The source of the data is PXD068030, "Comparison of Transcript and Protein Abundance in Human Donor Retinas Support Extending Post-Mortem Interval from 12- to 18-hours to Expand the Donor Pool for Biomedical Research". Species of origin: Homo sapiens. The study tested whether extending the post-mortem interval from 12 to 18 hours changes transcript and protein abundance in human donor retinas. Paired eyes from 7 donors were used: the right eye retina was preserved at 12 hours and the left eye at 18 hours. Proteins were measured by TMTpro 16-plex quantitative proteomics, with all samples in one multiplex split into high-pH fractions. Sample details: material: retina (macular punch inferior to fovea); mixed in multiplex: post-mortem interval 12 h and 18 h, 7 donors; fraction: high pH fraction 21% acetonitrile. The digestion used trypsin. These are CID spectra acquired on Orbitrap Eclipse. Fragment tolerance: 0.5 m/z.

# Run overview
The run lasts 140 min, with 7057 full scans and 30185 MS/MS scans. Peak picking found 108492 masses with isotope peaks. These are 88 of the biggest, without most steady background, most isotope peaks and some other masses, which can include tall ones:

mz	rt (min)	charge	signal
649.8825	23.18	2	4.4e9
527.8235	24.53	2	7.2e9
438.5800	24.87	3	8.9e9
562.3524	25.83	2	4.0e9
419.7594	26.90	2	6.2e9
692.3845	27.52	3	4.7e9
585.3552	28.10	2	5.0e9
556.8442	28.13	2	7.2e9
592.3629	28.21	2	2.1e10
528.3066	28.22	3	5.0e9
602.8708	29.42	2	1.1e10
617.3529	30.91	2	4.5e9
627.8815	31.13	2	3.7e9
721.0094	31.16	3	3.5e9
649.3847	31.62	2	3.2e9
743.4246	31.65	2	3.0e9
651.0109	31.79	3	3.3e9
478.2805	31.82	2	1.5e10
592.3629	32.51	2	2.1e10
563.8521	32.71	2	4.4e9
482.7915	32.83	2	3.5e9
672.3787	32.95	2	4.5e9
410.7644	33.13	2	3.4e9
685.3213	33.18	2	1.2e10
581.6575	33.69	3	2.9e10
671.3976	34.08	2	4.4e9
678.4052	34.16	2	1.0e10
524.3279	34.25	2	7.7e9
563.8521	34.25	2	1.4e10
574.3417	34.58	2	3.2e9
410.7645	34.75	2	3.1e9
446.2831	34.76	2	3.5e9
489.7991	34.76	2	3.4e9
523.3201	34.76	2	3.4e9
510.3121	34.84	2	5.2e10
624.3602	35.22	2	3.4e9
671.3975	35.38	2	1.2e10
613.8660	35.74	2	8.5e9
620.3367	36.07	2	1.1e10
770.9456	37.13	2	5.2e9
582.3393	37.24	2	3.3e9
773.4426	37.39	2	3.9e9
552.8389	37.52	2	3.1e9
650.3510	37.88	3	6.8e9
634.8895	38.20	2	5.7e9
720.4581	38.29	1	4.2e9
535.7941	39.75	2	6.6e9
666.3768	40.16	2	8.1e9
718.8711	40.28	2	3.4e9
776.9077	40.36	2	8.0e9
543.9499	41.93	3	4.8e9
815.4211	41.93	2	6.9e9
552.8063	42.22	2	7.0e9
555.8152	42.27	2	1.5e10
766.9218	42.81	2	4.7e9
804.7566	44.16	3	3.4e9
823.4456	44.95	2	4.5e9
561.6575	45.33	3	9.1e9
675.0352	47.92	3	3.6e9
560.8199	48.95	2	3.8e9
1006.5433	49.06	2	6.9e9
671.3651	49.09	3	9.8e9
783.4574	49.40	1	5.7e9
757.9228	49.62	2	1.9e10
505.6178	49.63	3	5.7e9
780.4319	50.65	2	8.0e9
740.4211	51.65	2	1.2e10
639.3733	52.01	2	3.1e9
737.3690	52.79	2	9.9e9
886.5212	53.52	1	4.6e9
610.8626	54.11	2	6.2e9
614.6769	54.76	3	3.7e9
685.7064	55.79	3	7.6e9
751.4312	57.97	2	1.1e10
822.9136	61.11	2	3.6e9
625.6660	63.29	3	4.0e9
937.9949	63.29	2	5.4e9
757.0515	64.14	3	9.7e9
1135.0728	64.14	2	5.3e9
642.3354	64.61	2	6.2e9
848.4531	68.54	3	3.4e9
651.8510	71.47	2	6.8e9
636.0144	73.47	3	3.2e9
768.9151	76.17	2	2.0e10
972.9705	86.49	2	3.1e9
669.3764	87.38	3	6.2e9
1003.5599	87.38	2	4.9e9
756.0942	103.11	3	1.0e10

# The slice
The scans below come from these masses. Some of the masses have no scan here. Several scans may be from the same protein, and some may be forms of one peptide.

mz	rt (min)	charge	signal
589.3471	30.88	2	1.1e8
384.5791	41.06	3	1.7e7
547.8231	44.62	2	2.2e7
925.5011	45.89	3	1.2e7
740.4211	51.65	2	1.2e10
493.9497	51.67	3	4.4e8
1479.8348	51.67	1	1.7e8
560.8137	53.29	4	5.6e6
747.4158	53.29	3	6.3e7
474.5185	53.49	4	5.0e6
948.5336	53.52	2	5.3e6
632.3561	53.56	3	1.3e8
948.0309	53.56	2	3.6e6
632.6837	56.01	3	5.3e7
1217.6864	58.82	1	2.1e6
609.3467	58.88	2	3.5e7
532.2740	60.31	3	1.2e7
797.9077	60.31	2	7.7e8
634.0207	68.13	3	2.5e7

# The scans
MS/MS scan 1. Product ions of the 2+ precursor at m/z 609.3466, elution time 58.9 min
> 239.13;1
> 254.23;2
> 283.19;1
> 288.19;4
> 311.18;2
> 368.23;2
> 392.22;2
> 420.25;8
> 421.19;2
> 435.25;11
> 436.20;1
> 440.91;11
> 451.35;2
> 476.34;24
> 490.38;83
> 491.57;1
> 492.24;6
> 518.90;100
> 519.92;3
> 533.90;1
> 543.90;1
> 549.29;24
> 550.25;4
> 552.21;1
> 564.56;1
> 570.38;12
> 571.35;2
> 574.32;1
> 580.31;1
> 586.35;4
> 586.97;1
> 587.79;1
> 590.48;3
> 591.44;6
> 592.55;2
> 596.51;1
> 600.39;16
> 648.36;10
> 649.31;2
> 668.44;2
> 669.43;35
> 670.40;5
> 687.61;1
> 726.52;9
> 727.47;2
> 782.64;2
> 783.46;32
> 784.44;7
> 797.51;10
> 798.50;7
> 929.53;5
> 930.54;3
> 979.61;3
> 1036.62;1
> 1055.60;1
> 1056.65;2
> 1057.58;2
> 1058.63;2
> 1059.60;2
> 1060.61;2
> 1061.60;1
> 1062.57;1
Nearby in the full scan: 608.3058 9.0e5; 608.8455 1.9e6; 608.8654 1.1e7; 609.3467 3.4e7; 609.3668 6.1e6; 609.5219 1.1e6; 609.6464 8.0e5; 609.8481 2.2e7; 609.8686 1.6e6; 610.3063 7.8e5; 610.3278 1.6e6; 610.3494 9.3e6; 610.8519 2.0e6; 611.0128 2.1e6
Identified fragments: 435.25 (y4), 492.24 (y5), 549.29 (y6), 648.36 (y7), 570.38 (b3), 669.43 (b4), 726.52 (b5), 783.46 (b6), 979.61 (b8), 600.39 (precursor-H2O^2), 436.20 (y4 iso1), 550.25 (y6 iso1), 571.35 (b3 iso1), 649.31 (y7 iso1), 670.40 (b4 iso1), 727.47 (b5 iso1), 784.44 (b6 iso1)
Top hit: (+304.21)-PPAVGGPVGY
Match probability: 0.99

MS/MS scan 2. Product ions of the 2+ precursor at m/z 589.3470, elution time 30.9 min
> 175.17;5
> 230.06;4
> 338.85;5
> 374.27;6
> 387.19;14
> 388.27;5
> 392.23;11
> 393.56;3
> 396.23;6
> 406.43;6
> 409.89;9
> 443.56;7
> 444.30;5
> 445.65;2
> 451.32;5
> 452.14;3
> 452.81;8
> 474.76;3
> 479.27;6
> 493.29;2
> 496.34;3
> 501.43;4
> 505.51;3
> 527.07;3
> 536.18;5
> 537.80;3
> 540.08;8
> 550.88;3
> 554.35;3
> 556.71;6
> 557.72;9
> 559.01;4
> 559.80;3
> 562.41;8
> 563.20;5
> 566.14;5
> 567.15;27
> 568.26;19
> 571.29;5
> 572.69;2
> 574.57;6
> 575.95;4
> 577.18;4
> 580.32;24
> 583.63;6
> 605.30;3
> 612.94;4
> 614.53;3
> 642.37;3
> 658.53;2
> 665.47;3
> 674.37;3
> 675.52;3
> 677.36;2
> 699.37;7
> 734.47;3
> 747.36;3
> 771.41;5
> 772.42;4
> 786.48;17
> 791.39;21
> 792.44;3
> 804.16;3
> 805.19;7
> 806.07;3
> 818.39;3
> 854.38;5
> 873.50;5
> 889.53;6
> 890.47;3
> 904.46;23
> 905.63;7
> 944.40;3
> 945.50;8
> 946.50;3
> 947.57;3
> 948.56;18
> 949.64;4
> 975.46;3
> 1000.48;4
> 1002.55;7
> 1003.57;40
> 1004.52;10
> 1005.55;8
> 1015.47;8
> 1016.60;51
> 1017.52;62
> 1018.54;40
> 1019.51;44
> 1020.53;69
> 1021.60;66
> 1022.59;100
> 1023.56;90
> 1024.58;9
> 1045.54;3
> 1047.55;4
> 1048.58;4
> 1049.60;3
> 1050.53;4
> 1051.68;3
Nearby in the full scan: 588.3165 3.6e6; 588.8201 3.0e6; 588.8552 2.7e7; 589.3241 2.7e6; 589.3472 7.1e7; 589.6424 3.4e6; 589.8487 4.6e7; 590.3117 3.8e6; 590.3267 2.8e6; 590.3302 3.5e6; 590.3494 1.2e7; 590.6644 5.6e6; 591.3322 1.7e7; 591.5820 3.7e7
Identified fragments: 175.17 (y1), 387.19 (y3), 444.30 (y4), 642.37 (y6), 699.37 (y7), 786.48 (y8), 392.23 (b1), 479.27 (b2), 536.18 (b3), 734.47 (b5), 791.39 (b6), 904.46 (b7), 1003.57 (b8), 451.32 (a2), 580.32 (precursor-H2O^2), 388.27 (y3 iso1), 792.44 (b6 iso1), 905.63 (b7 iso1), 1004.52 (b8 iso1)
Top hit: (+304.21)-SSGPTGLVR
Match probability: 0.90

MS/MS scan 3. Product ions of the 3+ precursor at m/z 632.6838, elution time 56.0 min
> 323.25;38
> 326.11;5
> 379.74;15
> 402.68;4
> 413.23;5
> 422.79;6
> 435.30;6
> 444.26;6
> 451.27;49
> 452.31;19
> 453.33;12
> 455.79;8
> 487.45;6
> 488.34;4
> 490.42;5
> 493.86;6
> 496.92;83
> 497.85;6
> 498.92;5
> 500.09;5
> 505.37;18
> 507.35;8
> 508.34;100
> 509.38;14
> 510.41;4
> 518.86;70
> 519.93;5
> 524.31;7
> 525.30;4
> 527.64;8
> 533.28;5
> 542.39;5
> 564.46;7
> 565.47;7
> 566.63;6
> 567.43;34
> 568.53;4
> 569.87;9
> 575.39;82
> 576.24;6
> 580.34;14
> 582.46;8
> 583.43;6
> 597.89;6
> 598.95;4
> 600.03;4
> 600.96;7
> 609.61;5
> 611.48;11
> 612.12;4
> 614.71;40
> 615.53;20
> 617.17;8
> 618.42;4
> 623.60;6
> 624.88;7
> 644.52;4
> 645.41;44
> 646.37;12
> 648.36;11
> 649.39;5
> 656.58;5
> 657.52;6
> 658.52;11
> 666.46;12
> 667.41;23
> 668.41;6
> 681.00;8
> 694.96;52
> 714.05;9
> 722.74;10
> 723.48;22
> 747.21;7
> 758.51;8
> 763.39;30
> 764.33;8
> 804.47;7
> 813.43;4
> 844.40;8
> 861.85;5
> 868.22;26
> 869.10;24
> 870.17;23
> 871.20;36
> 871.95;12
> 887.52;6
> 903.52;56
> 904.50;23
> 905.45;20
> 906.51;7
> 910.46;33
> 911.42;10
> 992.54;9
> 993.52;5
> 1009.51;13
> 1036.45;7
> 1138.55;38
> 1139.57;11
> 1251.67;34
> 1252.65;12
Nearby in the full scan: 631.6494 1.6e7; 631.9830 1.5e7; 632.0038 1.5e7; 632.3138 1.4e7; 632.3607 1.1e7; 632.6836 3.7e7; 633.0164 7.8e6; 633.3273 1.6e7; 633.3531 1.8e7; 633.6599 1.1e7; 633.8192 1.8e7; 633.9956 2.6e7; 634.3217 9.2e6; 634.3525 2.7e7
Identified fragments: 451.27 (y1), 508.34 (y2), 645.41 (y3), 323.25 (y3^2), 758.51 (y4), 379.74 (y4^2), 887.52 (y5), 444.26 (y5^2), 493.86 (y6^2), 567.43 (y7^2), 624.88 (y8^2), 533.28 (b2), 648.36 (b3), 763.39 (b4), 910.46 (b5), 455.79 (b5^2), 1009.51 (b6), 1138.55 (b7), 569.87 (b7^2), 1251.67 (b8), 694.96 (b9^2), 723.48 (b10^2), 992.54 (b6-NH3), 505.37 (a2 or b6^2), 452.31 (y1 iso1), 509.38 (y2 iso1), 646.37 (y3 iso1), 649.39 (b3 iso1), 764.33 (b4 iso1), 911.42 (b5 iso1), 993.52 (b6-NH3 iso1), 1139.57 (b7 iso1), 1252.65 (b8 iso1)
Top hit: (+304.21)-VQ(+0.98)DDFVEIHGK(+304.21)
Match probability: 0.98

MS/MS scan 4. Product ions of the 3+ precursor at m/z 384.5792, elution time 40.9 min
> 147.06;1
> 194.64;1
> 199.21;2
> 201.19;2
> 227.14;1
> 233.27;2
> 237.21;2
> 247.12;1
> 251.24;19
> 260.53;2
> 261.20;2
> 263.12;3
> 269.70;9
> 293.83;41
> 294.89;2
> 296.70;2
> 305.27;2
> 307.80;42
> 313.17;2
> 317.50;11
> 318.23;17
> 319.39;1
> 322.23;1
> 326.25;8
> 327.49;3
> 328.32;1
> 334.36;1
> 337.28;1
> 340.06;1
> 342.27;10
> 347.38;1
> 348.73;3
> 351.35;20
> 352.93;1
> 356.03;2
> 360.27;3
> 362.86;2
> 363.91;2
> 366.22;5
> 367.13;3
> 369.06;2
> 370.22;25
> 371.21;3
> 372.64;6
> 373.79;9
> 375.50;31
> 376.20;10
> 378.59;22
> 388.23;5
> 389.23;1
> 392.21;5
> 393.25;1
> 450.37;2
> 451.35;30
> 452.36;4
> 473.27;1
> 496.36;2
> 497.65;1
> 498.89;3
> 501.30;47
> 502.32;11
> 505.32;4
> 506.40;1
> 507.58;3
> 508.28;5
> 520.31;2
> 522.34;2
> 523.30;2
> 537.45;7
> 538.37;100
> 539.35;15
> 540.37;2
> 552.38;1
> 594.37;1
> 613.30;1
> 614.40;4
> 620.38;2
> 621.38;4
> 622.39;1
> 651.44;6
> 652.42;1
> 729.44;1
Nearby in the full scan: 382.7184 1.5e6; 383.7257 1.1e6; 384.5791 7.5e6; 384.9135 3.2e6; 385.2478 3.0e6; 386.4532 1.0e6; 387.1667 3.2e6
Identified fragments: 451.35 (y1), 538.37 (y2), 269.70 (y2^2), 651.44 (y3), 326.25 (y3^2), 388.23 (b3), 501.30 (b4), 614.40 (b5), 307.80 (b5^2), 351.35 (b6^2), 520.31 (y2-H2O), 373.79 (y4-H2O^2), 370.22 (b3-H2O), 342.27 (b6-H2O^2), 360.27 (a3), 251.24 (b2 or b4^2), 378.59 (precursor-H2O^3), 371.21 (b3-H2O iso1), 389.23 (b3 iso1), 452.36 (y1 iso1), 502.32 (b4 iso1), 539.35 (y2 iso1), 652.42 (y3 iso1)
Top hit: HIHLLSK(+304.21)
Match probability: 0.98

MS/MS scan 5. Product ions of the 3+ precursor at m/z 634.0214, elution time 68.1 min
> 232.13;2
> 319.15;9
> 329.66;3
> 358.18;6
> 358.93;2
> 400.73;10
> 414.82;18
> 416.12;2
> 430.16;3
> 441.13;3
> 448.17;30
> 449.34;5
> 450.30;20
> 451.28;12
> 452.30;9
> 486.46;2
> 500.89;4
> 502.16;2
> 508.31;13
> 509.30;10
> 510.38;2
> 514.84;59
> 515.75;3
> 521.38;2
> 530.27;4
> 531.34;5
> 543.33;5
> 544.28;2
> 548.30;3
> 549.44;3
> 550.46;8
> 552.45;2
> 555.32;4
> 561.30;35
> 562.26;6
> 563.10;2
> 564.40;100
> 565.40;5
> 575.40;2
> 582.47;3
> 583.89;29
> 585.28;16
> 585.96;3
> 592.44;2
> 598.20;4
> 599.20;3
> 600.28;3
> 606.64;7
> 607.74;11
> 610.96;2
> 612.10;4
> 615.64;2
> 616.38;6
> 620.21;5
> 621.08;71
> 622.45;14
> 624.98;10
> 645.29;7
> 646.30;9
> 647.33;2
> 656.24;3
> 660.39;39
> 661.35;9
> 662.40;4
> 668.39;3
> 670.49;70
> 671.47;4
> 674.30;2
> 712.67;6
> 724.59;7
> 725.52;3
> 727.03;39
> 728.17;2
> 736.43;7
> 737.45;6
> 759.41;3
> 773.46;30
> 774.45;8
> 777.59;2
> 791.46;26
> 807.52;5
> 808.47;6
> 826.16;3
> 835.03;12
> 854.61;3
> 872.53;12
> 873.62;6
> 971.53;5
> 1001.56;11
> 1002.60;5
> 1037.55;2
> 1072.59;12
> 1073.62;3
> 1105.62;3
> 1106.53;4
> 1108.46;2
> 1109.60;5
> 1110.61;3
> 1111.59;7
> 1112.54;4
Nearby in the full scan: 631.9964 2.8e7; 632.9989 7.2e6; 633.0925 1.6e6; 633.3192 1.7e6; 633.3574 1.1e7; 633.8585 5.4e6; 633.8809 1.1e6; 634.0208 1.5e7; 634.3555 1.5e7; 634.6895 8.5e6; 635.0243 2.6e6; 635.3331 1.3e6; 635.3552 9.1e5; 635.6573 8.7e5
Identified fragments: 232.13 (y2), 319.15 (y3), 448.17 (y4), 561.30 (y5), 660.39 (y6), 773.46 (y7), 872.53 (y8), 1001.56 (y9), 1072.59 (y10), 414.82 (b5^2), 450.30 (b6^2), 514.84 (b7^2), 564.40 (b8^2), 621.08 (b9^2), 670.49 (b10^2), 727.03 (b11^2), 791.46 (b12^2), 835.03 (b13^2), 430.16 (y4-H2O), 1109.60 (b8-H2O), 449.34 (y4 iso1), 562.26 (y5 iso1), 661.35 (y6 iso1), 774.45 (y7 iso1), 873.62 (y8 iso1), 1002.60 (y9 iso1), 1073.62 (y10 iso1), 1110.61 (b8-H2O iso1)
Top hit: (+304.21)-THDGLAEVLVLESGR
Match probability: 0.99

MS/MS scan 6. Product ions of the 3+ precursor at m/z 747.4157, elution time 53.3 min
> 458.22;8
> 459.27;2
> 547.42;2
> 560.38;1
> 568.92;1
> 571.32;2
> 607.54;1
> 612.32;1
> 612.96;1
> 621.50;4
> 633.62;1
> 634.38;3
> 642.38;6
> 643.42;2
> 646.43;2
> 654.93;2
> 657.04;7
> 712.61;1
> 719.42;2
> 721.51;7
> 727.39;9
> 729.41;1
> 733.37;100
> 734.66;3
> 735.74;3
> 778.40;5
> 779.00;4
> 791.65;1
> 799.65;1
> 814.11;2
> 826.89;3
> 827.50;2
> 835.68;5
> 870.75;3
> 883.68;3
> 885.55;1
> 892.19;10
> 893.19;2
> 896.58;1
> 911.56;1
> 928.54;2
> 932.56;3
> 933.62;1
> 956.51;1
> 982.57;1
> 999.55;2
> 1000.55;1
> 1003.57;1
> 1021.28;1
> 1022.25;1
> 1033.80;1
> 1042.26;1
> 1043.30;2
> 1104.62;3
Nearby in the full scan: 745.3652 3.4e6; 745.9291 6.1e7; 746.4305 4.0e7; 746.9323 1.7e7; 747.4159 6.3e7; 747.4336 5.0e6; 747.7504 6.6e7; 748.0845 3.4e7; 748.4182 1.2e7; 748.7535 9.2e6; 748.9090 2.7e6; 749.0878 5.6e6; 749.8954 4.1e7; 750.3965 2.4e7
Identified fragments: 458.22 (y4), 642.38 (y6), 999.55 (y9), 932.56 (b6), 1104.62 (b8), 621.50 (b9^2), 657.04 (b10^2), 721.51 (b11^2), 835.68 (b13^2), 892.19 (b14^2), 459.27 (y4 iso1), 643.42 (y6 iso1), 933.62 (b6 iso1), 1000.55 (y9 iso1)
Top hit: (+304.21)-IQTGLDATHAER(+0.98)AIPVSR
Match probability: 0.90

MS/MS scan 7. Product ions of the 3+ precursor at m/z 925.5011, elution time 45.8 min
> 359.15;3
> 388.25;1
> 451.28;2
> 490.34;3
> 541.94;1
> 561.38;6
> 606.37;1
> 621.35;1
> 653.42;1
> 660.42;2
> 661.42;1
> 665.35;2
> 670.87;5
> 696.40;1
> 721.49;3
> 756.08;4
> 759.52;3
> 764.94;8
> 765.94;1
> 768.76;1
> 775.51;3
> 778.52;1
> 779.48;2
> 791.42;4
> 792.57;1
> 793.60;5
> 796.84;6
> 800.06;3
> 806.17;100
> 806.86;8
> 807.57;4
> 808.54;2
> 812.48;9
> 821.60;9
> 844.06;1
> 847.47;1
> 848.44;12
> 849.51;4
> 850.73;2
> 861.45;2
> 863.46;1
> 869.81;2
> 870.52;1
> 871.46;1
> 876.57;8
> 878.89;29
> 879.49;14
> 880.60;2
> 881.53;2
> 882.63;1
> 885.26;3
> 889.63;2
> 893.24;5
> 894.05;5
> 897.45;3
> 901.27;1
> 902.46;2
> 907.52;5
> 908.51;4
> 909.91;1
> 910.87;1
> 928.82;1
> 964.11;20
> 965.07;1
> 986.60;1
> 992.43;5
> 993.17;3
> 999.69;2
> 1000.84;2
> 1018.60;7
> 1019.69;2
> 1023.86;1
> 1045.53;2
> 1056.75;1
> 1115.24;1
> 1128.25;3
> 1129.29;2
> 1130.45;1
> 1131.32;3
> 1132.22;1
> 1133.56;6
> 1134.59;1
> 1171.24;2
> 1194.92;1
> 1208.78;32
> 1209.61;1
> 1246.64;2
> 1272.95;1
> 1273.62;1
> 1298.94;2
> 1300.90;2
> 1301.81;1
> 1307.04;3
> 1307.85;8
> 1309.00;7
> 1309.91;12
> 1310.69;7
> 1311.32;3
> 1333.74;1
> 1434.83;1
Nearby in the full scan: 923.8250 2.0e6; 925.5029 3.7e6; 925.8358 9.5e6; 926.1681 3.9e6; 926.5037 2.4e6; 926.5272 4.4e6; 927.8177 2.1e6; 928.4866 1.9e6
Identified fragments: 359.15 (y3), 791.42 (y4), 848.44 (y5), 1018.60 (y7), 1133.56 (y8), 1171.24 (y16^2), 670.87 (b6^2), 721.49 (b7^2), 764.94 (b8^2), 821.60 (b9^2), 878.89 (b10^2), 964.11 (b12^2), 992.43 (b13^2), 1208.78 (b14^2), 806.17 (b14^3), 812.48 (b9-H2O^2), 792.57 (y4 iso1), 849.51 (y5 iso1), 1019.69 (y7 iso1), 1134.59 (y8 iso1)
Top hit: (+304.21)-ESK(+304.21)EEETSIDVAGK(+304.21)PNE
Match probability: 0.99

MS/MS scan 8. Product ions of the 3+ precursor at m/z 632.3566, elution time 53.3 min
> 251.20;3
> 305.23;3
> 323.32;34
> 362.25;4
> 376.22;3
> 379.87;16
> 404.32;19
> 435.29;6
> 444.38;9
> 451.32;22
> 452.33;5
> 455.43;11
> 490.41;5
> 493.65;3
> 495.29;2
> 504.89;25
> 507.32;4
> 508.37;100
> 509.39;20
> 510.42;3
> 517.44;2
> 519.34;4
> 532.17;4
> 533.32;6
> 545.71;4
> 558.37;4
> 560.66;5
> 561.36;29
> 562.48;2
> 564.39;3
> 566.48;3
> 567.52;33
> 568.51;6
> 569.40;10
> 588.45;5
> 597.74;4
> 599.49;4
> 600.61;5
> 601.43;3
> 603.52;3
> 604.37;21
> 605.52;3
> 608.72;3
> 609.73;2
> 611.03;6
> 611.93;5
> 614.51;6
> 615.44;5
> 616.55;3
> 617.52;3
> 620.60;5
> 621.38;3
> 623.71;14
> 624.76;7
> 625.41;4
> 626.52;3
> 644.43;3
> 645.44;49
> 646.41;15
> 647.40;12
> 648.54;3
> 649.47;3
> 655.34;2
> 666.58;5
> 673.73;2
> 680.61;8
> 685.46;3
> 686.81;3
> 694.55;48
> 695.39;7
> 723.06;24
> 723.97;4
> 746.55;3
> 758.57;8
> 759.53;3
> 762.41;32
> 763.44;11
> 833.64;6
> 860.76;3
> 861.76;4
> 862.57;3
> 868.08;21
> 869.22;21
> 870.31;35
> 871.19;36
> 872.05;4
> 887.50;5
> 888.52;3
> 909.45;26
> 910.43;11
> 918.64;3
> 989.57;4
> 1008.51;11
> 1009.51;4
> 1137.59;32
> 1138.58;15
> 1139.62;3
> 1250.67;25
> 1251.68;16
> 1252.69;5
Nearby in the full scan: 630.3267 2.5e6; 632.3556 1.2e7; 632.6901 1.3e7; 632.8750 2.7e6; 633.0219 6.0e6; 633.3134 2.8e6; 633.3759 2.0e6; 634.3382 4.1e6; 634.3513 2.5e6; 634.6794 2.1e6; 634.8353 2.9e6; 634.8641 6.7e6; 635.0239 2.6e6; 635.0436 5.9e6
Compared with scan 3, this peptide measures about 0.98 Da lighter. Shared peaks include scan 3's y2, y3, y3^2, y4, y4^2, y5, y5^2 and y7^2.
Identified fragments: 451.32 (y1), 508.37 (y2), 645.44 (y3), 323.32 (y3^2), 758.57 (y4), 379.87 (y4^2), 887.50 (y5), 444.38 (y5^2), 567.52 (y7^2), 746.55 (y10^2), 404.32 (b1), 762.41 (b4), 909.45 (b5), 1008.51 (b6), 504.89 (b6^2), 1137.59 (b7), 569.40 (b7^2), 1250.67 (b8), 694.55 (b9^2), 723.06 (b10^2), 455.43 (b5^2 or y9^3), 452.33 (y1 iso1), 509.39 (y2 iso1), 646.41 (y3 iso1), 759.53 (y4 iso1), 763.44 (b4 iso1), 888.52 (y5 iso1), 910.43 (b5 iso1), 1009.51 (b6 iso1), 1138.58 (b7 iso1), 1251.68 (b8 iso1)
Top hit: (+304.21)-VQDDFVEIHGK(+304.21)
Match probability: 0.99

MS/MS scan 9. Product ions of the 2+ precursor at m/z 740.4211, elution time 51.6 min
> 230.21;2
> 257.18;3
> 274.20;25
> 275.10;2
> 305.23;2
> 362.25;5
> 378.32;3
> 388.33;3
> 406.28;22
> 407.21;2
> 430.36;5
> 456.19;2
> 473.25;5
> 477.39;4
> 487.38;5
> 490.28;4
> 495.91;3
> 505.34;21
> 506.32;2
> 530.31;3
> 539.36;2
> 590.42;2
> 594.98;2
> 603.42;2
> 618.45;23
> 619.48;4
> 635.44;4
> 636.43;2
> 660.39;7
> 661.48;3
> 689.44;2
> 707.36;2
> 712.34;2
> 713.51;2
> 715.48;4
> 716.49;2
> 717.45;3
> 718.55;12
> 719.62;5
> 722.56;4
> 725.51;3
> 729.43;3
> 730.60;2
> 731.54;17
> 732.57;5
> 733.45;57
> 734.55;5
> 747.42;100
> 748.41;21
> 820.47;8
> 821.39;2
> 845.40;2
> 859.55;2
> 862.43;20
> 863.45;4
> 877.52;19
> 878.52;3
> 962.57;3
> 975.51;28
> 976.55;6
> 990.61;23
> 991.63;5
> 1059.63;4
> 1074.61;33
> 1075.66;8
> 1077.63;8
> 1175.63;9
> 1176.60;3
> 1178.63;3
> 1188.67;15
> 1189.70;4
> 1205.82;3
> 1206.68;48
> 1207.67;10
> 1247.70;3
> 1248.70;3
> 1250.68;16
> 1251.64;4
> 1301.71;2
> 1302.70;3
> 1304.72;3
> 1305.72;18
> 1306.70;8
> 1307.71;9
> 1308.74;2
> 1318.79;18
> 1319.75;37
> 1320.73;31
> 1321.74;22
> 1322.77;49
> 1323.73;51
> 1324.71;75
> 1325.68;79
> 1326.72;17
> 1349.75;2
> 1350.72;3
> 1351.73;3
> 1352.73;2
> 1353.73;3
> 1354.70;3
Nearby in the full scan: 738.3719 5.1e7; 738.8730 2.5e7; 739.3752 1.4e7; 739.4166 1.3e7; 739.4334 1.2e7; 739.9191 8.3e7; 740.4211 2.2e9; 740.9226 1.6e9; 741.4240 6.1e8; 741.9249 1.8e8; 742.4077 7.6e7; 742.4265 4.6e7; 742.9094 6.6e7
Identified fragments: 274.20 (y2), 490.28 (y4), 603.42 (y5), 660.39 (y6), 747.42 (y7), 862.43 (y8), 975.51 (y9), 1074.61 (y10), 406.28 (b1), 505.34 (b2), 618.45 (b3), 733.45 (b4), 820.47 (b5), 877.52 (b6), 990.61 (b7), 1077.63 (b8), 1206.68 (b9), 1305.72 (b10), 257.18 (y2-NH3), 473.25 (y4-NH3), 729.43 (y7-H2O), 487.38 (b2-H2O), 715.48 (b4-H2O), 859.55 (b6-H2O), 1059.63 (b8-H2O), 1188.67 (b9-H2O), 378.32 (a1), 477.39 (a2), 590.42 (a3), 962.57 (a7), 1178.63 (a9), 731.54 (precursor-H2O^2), 407.21 (b1 iso1), 506.32 (b2 iso1), 619.48 (b3 iso1), 661.48 (y6 iso1), 716.49 (b4-H2O iso1), 734.55 (b4 iso1), 748.41 (y7 iso1), 821.39 (b5 iso1), 863.45 (y8 iso1), 878.52 (b6 iso1), 976.55 (y9 iso1), 991.63 (b7 iso1), 1075.66 (y10 iso1), 1189.70 (b9-H2O iso1), 1207.67 (b9 iso1), 1306.70 (b10 iso1)
Top hit: (+304.21)-TVLDSGISEVR
Match probability: 0.99

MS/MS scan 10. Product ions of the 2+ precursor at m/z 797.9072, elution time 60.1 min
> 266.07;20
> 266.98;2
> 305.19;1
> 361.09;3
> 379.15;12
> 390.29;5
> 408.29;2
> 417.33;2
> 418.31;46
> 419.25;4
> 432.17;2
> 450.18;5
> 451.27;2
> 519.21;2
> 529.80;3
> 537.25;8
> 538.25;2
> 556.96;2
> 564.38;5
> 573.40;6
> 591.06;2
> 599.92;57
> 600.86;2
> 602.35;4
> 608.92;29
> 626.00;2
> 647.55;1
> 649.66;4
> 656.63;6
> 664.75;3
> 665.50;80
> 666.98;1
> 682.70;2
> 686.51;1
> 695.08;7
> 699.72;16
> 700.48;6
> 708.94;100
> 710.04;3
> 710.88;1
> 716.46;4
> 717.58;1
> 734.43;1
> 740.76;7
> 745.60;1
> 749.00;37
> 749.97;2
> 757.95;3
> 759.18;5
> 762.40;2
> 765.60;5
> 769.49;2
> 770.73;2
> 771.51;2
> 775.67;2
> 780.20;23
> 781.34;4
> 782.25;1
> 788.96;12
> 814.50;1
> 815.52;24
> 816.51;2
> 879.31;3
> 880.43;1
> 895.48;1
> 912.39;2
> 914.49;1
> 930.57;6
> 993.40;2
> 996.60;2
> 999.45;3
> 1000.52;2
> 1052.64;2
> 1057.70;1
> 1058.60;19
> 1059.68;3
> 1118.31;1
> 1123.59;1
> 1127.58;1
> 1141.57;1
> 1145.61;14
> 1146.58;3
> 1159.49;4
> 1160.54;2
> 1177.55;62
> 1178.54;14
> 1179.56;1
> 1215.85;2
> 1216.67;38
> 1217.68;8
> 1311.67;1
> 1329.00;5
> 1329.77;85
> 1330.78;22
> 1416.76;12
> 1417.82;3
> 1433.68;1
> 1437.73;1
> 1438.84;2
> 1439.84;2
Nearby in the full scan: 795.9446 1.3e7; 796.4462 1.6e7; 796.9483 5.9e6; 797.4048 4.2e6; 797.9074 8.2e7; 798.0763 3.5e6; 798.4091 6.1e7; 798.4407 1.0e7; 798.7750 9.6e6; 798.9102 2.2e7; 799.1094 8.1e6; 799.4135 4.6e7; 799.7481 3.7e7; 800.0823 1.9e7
Identified fragments: 266.07 (y2), 379.15 (y3), 450.18 (y4), 537.25 (y5), 665.50 (y6), 780.20 (y7), 879.31 (y8), 993.40 (y9), 1177.55 (y11), 418.31 (b1), 602.35 (b3), 716.46 (b4), 815.52 (b5), 930.57 (b6), 1058.60 (b7), 1145.61 (b8), 1216.67 (b9), 1329.77 (b10), 1416.76 (b11), 361.09 (y3-H2O), 762.40 (y7-H2O), 1159.49 (y11-H2O), 390.29 (a1), 788.96 (precursor-H2O^2), 419.25 (b1 iso1), 538.25 (y5 iso1), 717.58 (b4 iso1), 781.34 (y7 iso1), 816.51 (b5 iso1), 880.43 (y8 iso1), 1059.68 (b7 iso1), 1146.58 (b8 iso1), 1178.54 (y11 iso1), 1217.68 (b9 iso1), 1330.78 (b10 iso1), 1417.82 (b11 iso1)
Top hit: (+304.21)-LPSNVDQSALSC(+57.02)
Match probability: 0.99

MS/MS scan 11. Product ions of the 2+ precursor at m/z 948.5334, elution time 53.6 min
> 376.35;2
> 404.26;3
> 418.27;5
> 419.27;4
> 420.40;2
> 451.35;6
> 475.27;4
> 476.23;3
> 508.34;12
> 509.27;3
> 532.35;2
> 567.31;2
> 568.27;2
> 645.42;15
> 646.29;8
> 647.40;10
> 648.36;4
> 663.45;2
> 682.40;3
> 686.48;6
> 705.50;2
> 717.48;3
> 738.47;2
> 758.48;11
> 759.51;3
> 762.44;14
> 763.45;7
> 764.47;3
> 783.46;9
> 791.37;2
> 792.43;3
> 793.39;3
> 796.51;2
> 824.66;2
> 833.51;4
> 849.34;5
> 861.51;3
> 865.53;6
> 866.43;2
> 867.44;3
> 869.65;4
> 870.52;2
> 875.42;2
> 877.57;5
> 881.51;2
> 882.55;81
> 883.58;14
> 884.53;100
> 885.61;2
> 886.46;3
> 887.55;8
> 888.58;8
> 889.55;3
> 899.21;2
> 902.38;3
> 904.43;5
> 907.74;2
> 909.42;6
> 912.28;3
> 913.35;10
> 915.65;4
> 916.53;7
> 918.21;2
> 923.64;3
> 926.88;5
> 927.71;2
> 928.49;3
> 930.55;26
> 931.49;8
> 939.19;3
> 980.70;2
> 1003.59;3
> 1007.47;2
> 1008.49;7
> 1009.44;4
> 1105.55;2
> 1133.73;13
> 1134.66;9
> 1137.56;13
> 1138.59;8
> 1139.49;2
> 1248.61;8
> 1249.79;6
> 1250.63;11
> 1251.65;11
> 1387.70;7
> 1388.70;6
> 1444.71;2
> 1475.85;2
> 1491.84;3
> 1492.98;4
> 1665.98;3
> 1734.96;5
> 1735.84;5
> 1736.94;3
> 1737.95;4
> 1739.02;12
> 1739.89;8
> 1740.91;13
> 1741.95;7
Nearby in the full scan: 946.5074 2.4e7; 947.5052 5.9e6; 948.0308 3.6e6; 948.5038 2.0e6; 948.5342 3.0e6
Identified fragments: 451.35 (y1), 508.34 (y2), 645.42 (y3), 758.48 (y4), 887.55 (y5), 1133.73 (y7), 567.31 (y7^2), 1248.61 (y8), 682.40 (y9^2), 1491.84 (y10), 404.26 (b1), 532.35 (b2), 647.40 (b3), 762.44 (b4), 909.42 (b5), 1008.49 (b6), 1137.56 (b7), 1250.63 (b8), 1387.70 (b9), 1444.71 (b10), 376.35 (a1), 881.51 (a5), 509.27 (y2 iso1), 646.29 (y3 iso1), 648.36 (b3 iso1), 759.51 (y4 iso1), 763.45 (b4 iso1), 1009.44 (b6 iso1), 1134.66 (y7 iso1), 1138.59 (b7 iso1), 1249.79 (y8 iso1), 1251.65 (b8 iso1), 1388.70 (b9 iso1)
Top hit: (+304.21)-VQDDFVEIHGK(+304.21) picked at isotope +1
Match probability: 0.99

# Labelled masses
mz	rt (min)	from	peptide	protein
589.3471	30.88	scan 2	(+304.21)-SSGPTGLVR	AMER2
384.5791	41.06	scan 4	HIHLLSK(+304.21)	PLCD4 (or a close relative)
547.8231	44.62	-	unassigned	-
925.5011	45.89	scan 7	(+304.21)-ESK(+304.21)EEETSIDVAGK(+304.21)PNE	SLC16A1
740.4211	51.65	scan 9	(+304.21)-TVLDSGISEVR	CRYAA
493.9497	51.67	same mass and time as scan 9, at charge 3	(+304.21)-TVLDSGISEVR	CRYAA
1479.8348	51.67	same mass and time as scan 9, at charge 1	(+304.21)-TVLDSGISEVR	CRYAA
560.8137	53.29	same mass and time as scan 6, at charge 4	(+304.21)-IQTGLDATHAER(+0.98)AIPVSR	CRYAA
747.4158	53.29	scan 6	(+304.21)-IQTGLDATHAER(+0.98)AIPVSR	CRYAA
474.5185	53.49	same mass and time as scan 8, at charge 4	(+304.21)-VQDDFVEIHGK(+304.21)	CRYAA
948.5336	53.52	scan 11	(+304.21)-VQDDFVEIHGK(+304.21) picked at isotope +1	CRYAA
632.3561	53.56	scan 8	(+304.21)-VQDDFVEIHGK(+304.21)	CRYAA
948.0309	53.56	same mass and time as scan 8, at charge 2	(+304.21)-VQDDFVEIHGK(+304.21)	CRYAA
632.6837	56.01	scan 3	(+304.21)-VQ(+0.98)DDFVEIHGK(+304.21)	CRYAA
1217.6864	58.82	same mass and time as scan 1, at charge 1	(+304.21)-PPAVGGPVGY	SLC16A1
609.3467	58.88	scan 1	(+304.21)-PPAVGGPVGY	SLC16A1
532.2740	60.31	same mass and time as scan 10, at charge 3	(+304.21)-LPSNVDQSALSC(+57.02)	CRYAA
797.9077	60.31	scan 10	(+304.21)-LPSNVDQSALSC(+57.02)	CRYAA
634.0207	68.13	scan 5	(+304.21)-THDGLAEVLVLESGR	AMER2

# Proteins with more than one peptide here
- Scans 1 and 7: 2 peptides of Monocarboxylate transporter 1 (SLC16A1, P53985). These scans cover residues 2-11 and 460-476 of its 500 residues.
- Scans 2 and 5: 2 peptides of APC membrane recruitment protein 2 (AMER2, Q8N7J2). These scans cover residues 94-102 and 105-119 of its 671 residues.
- Scans 3, 6, 8, 9, 10 and 11: 4 peptides of Alpha-crystallin A chain (CRYAA, P02489). These scans cover residues 55-65, 89-99, 120-131 and 146-163 of its 173 residues.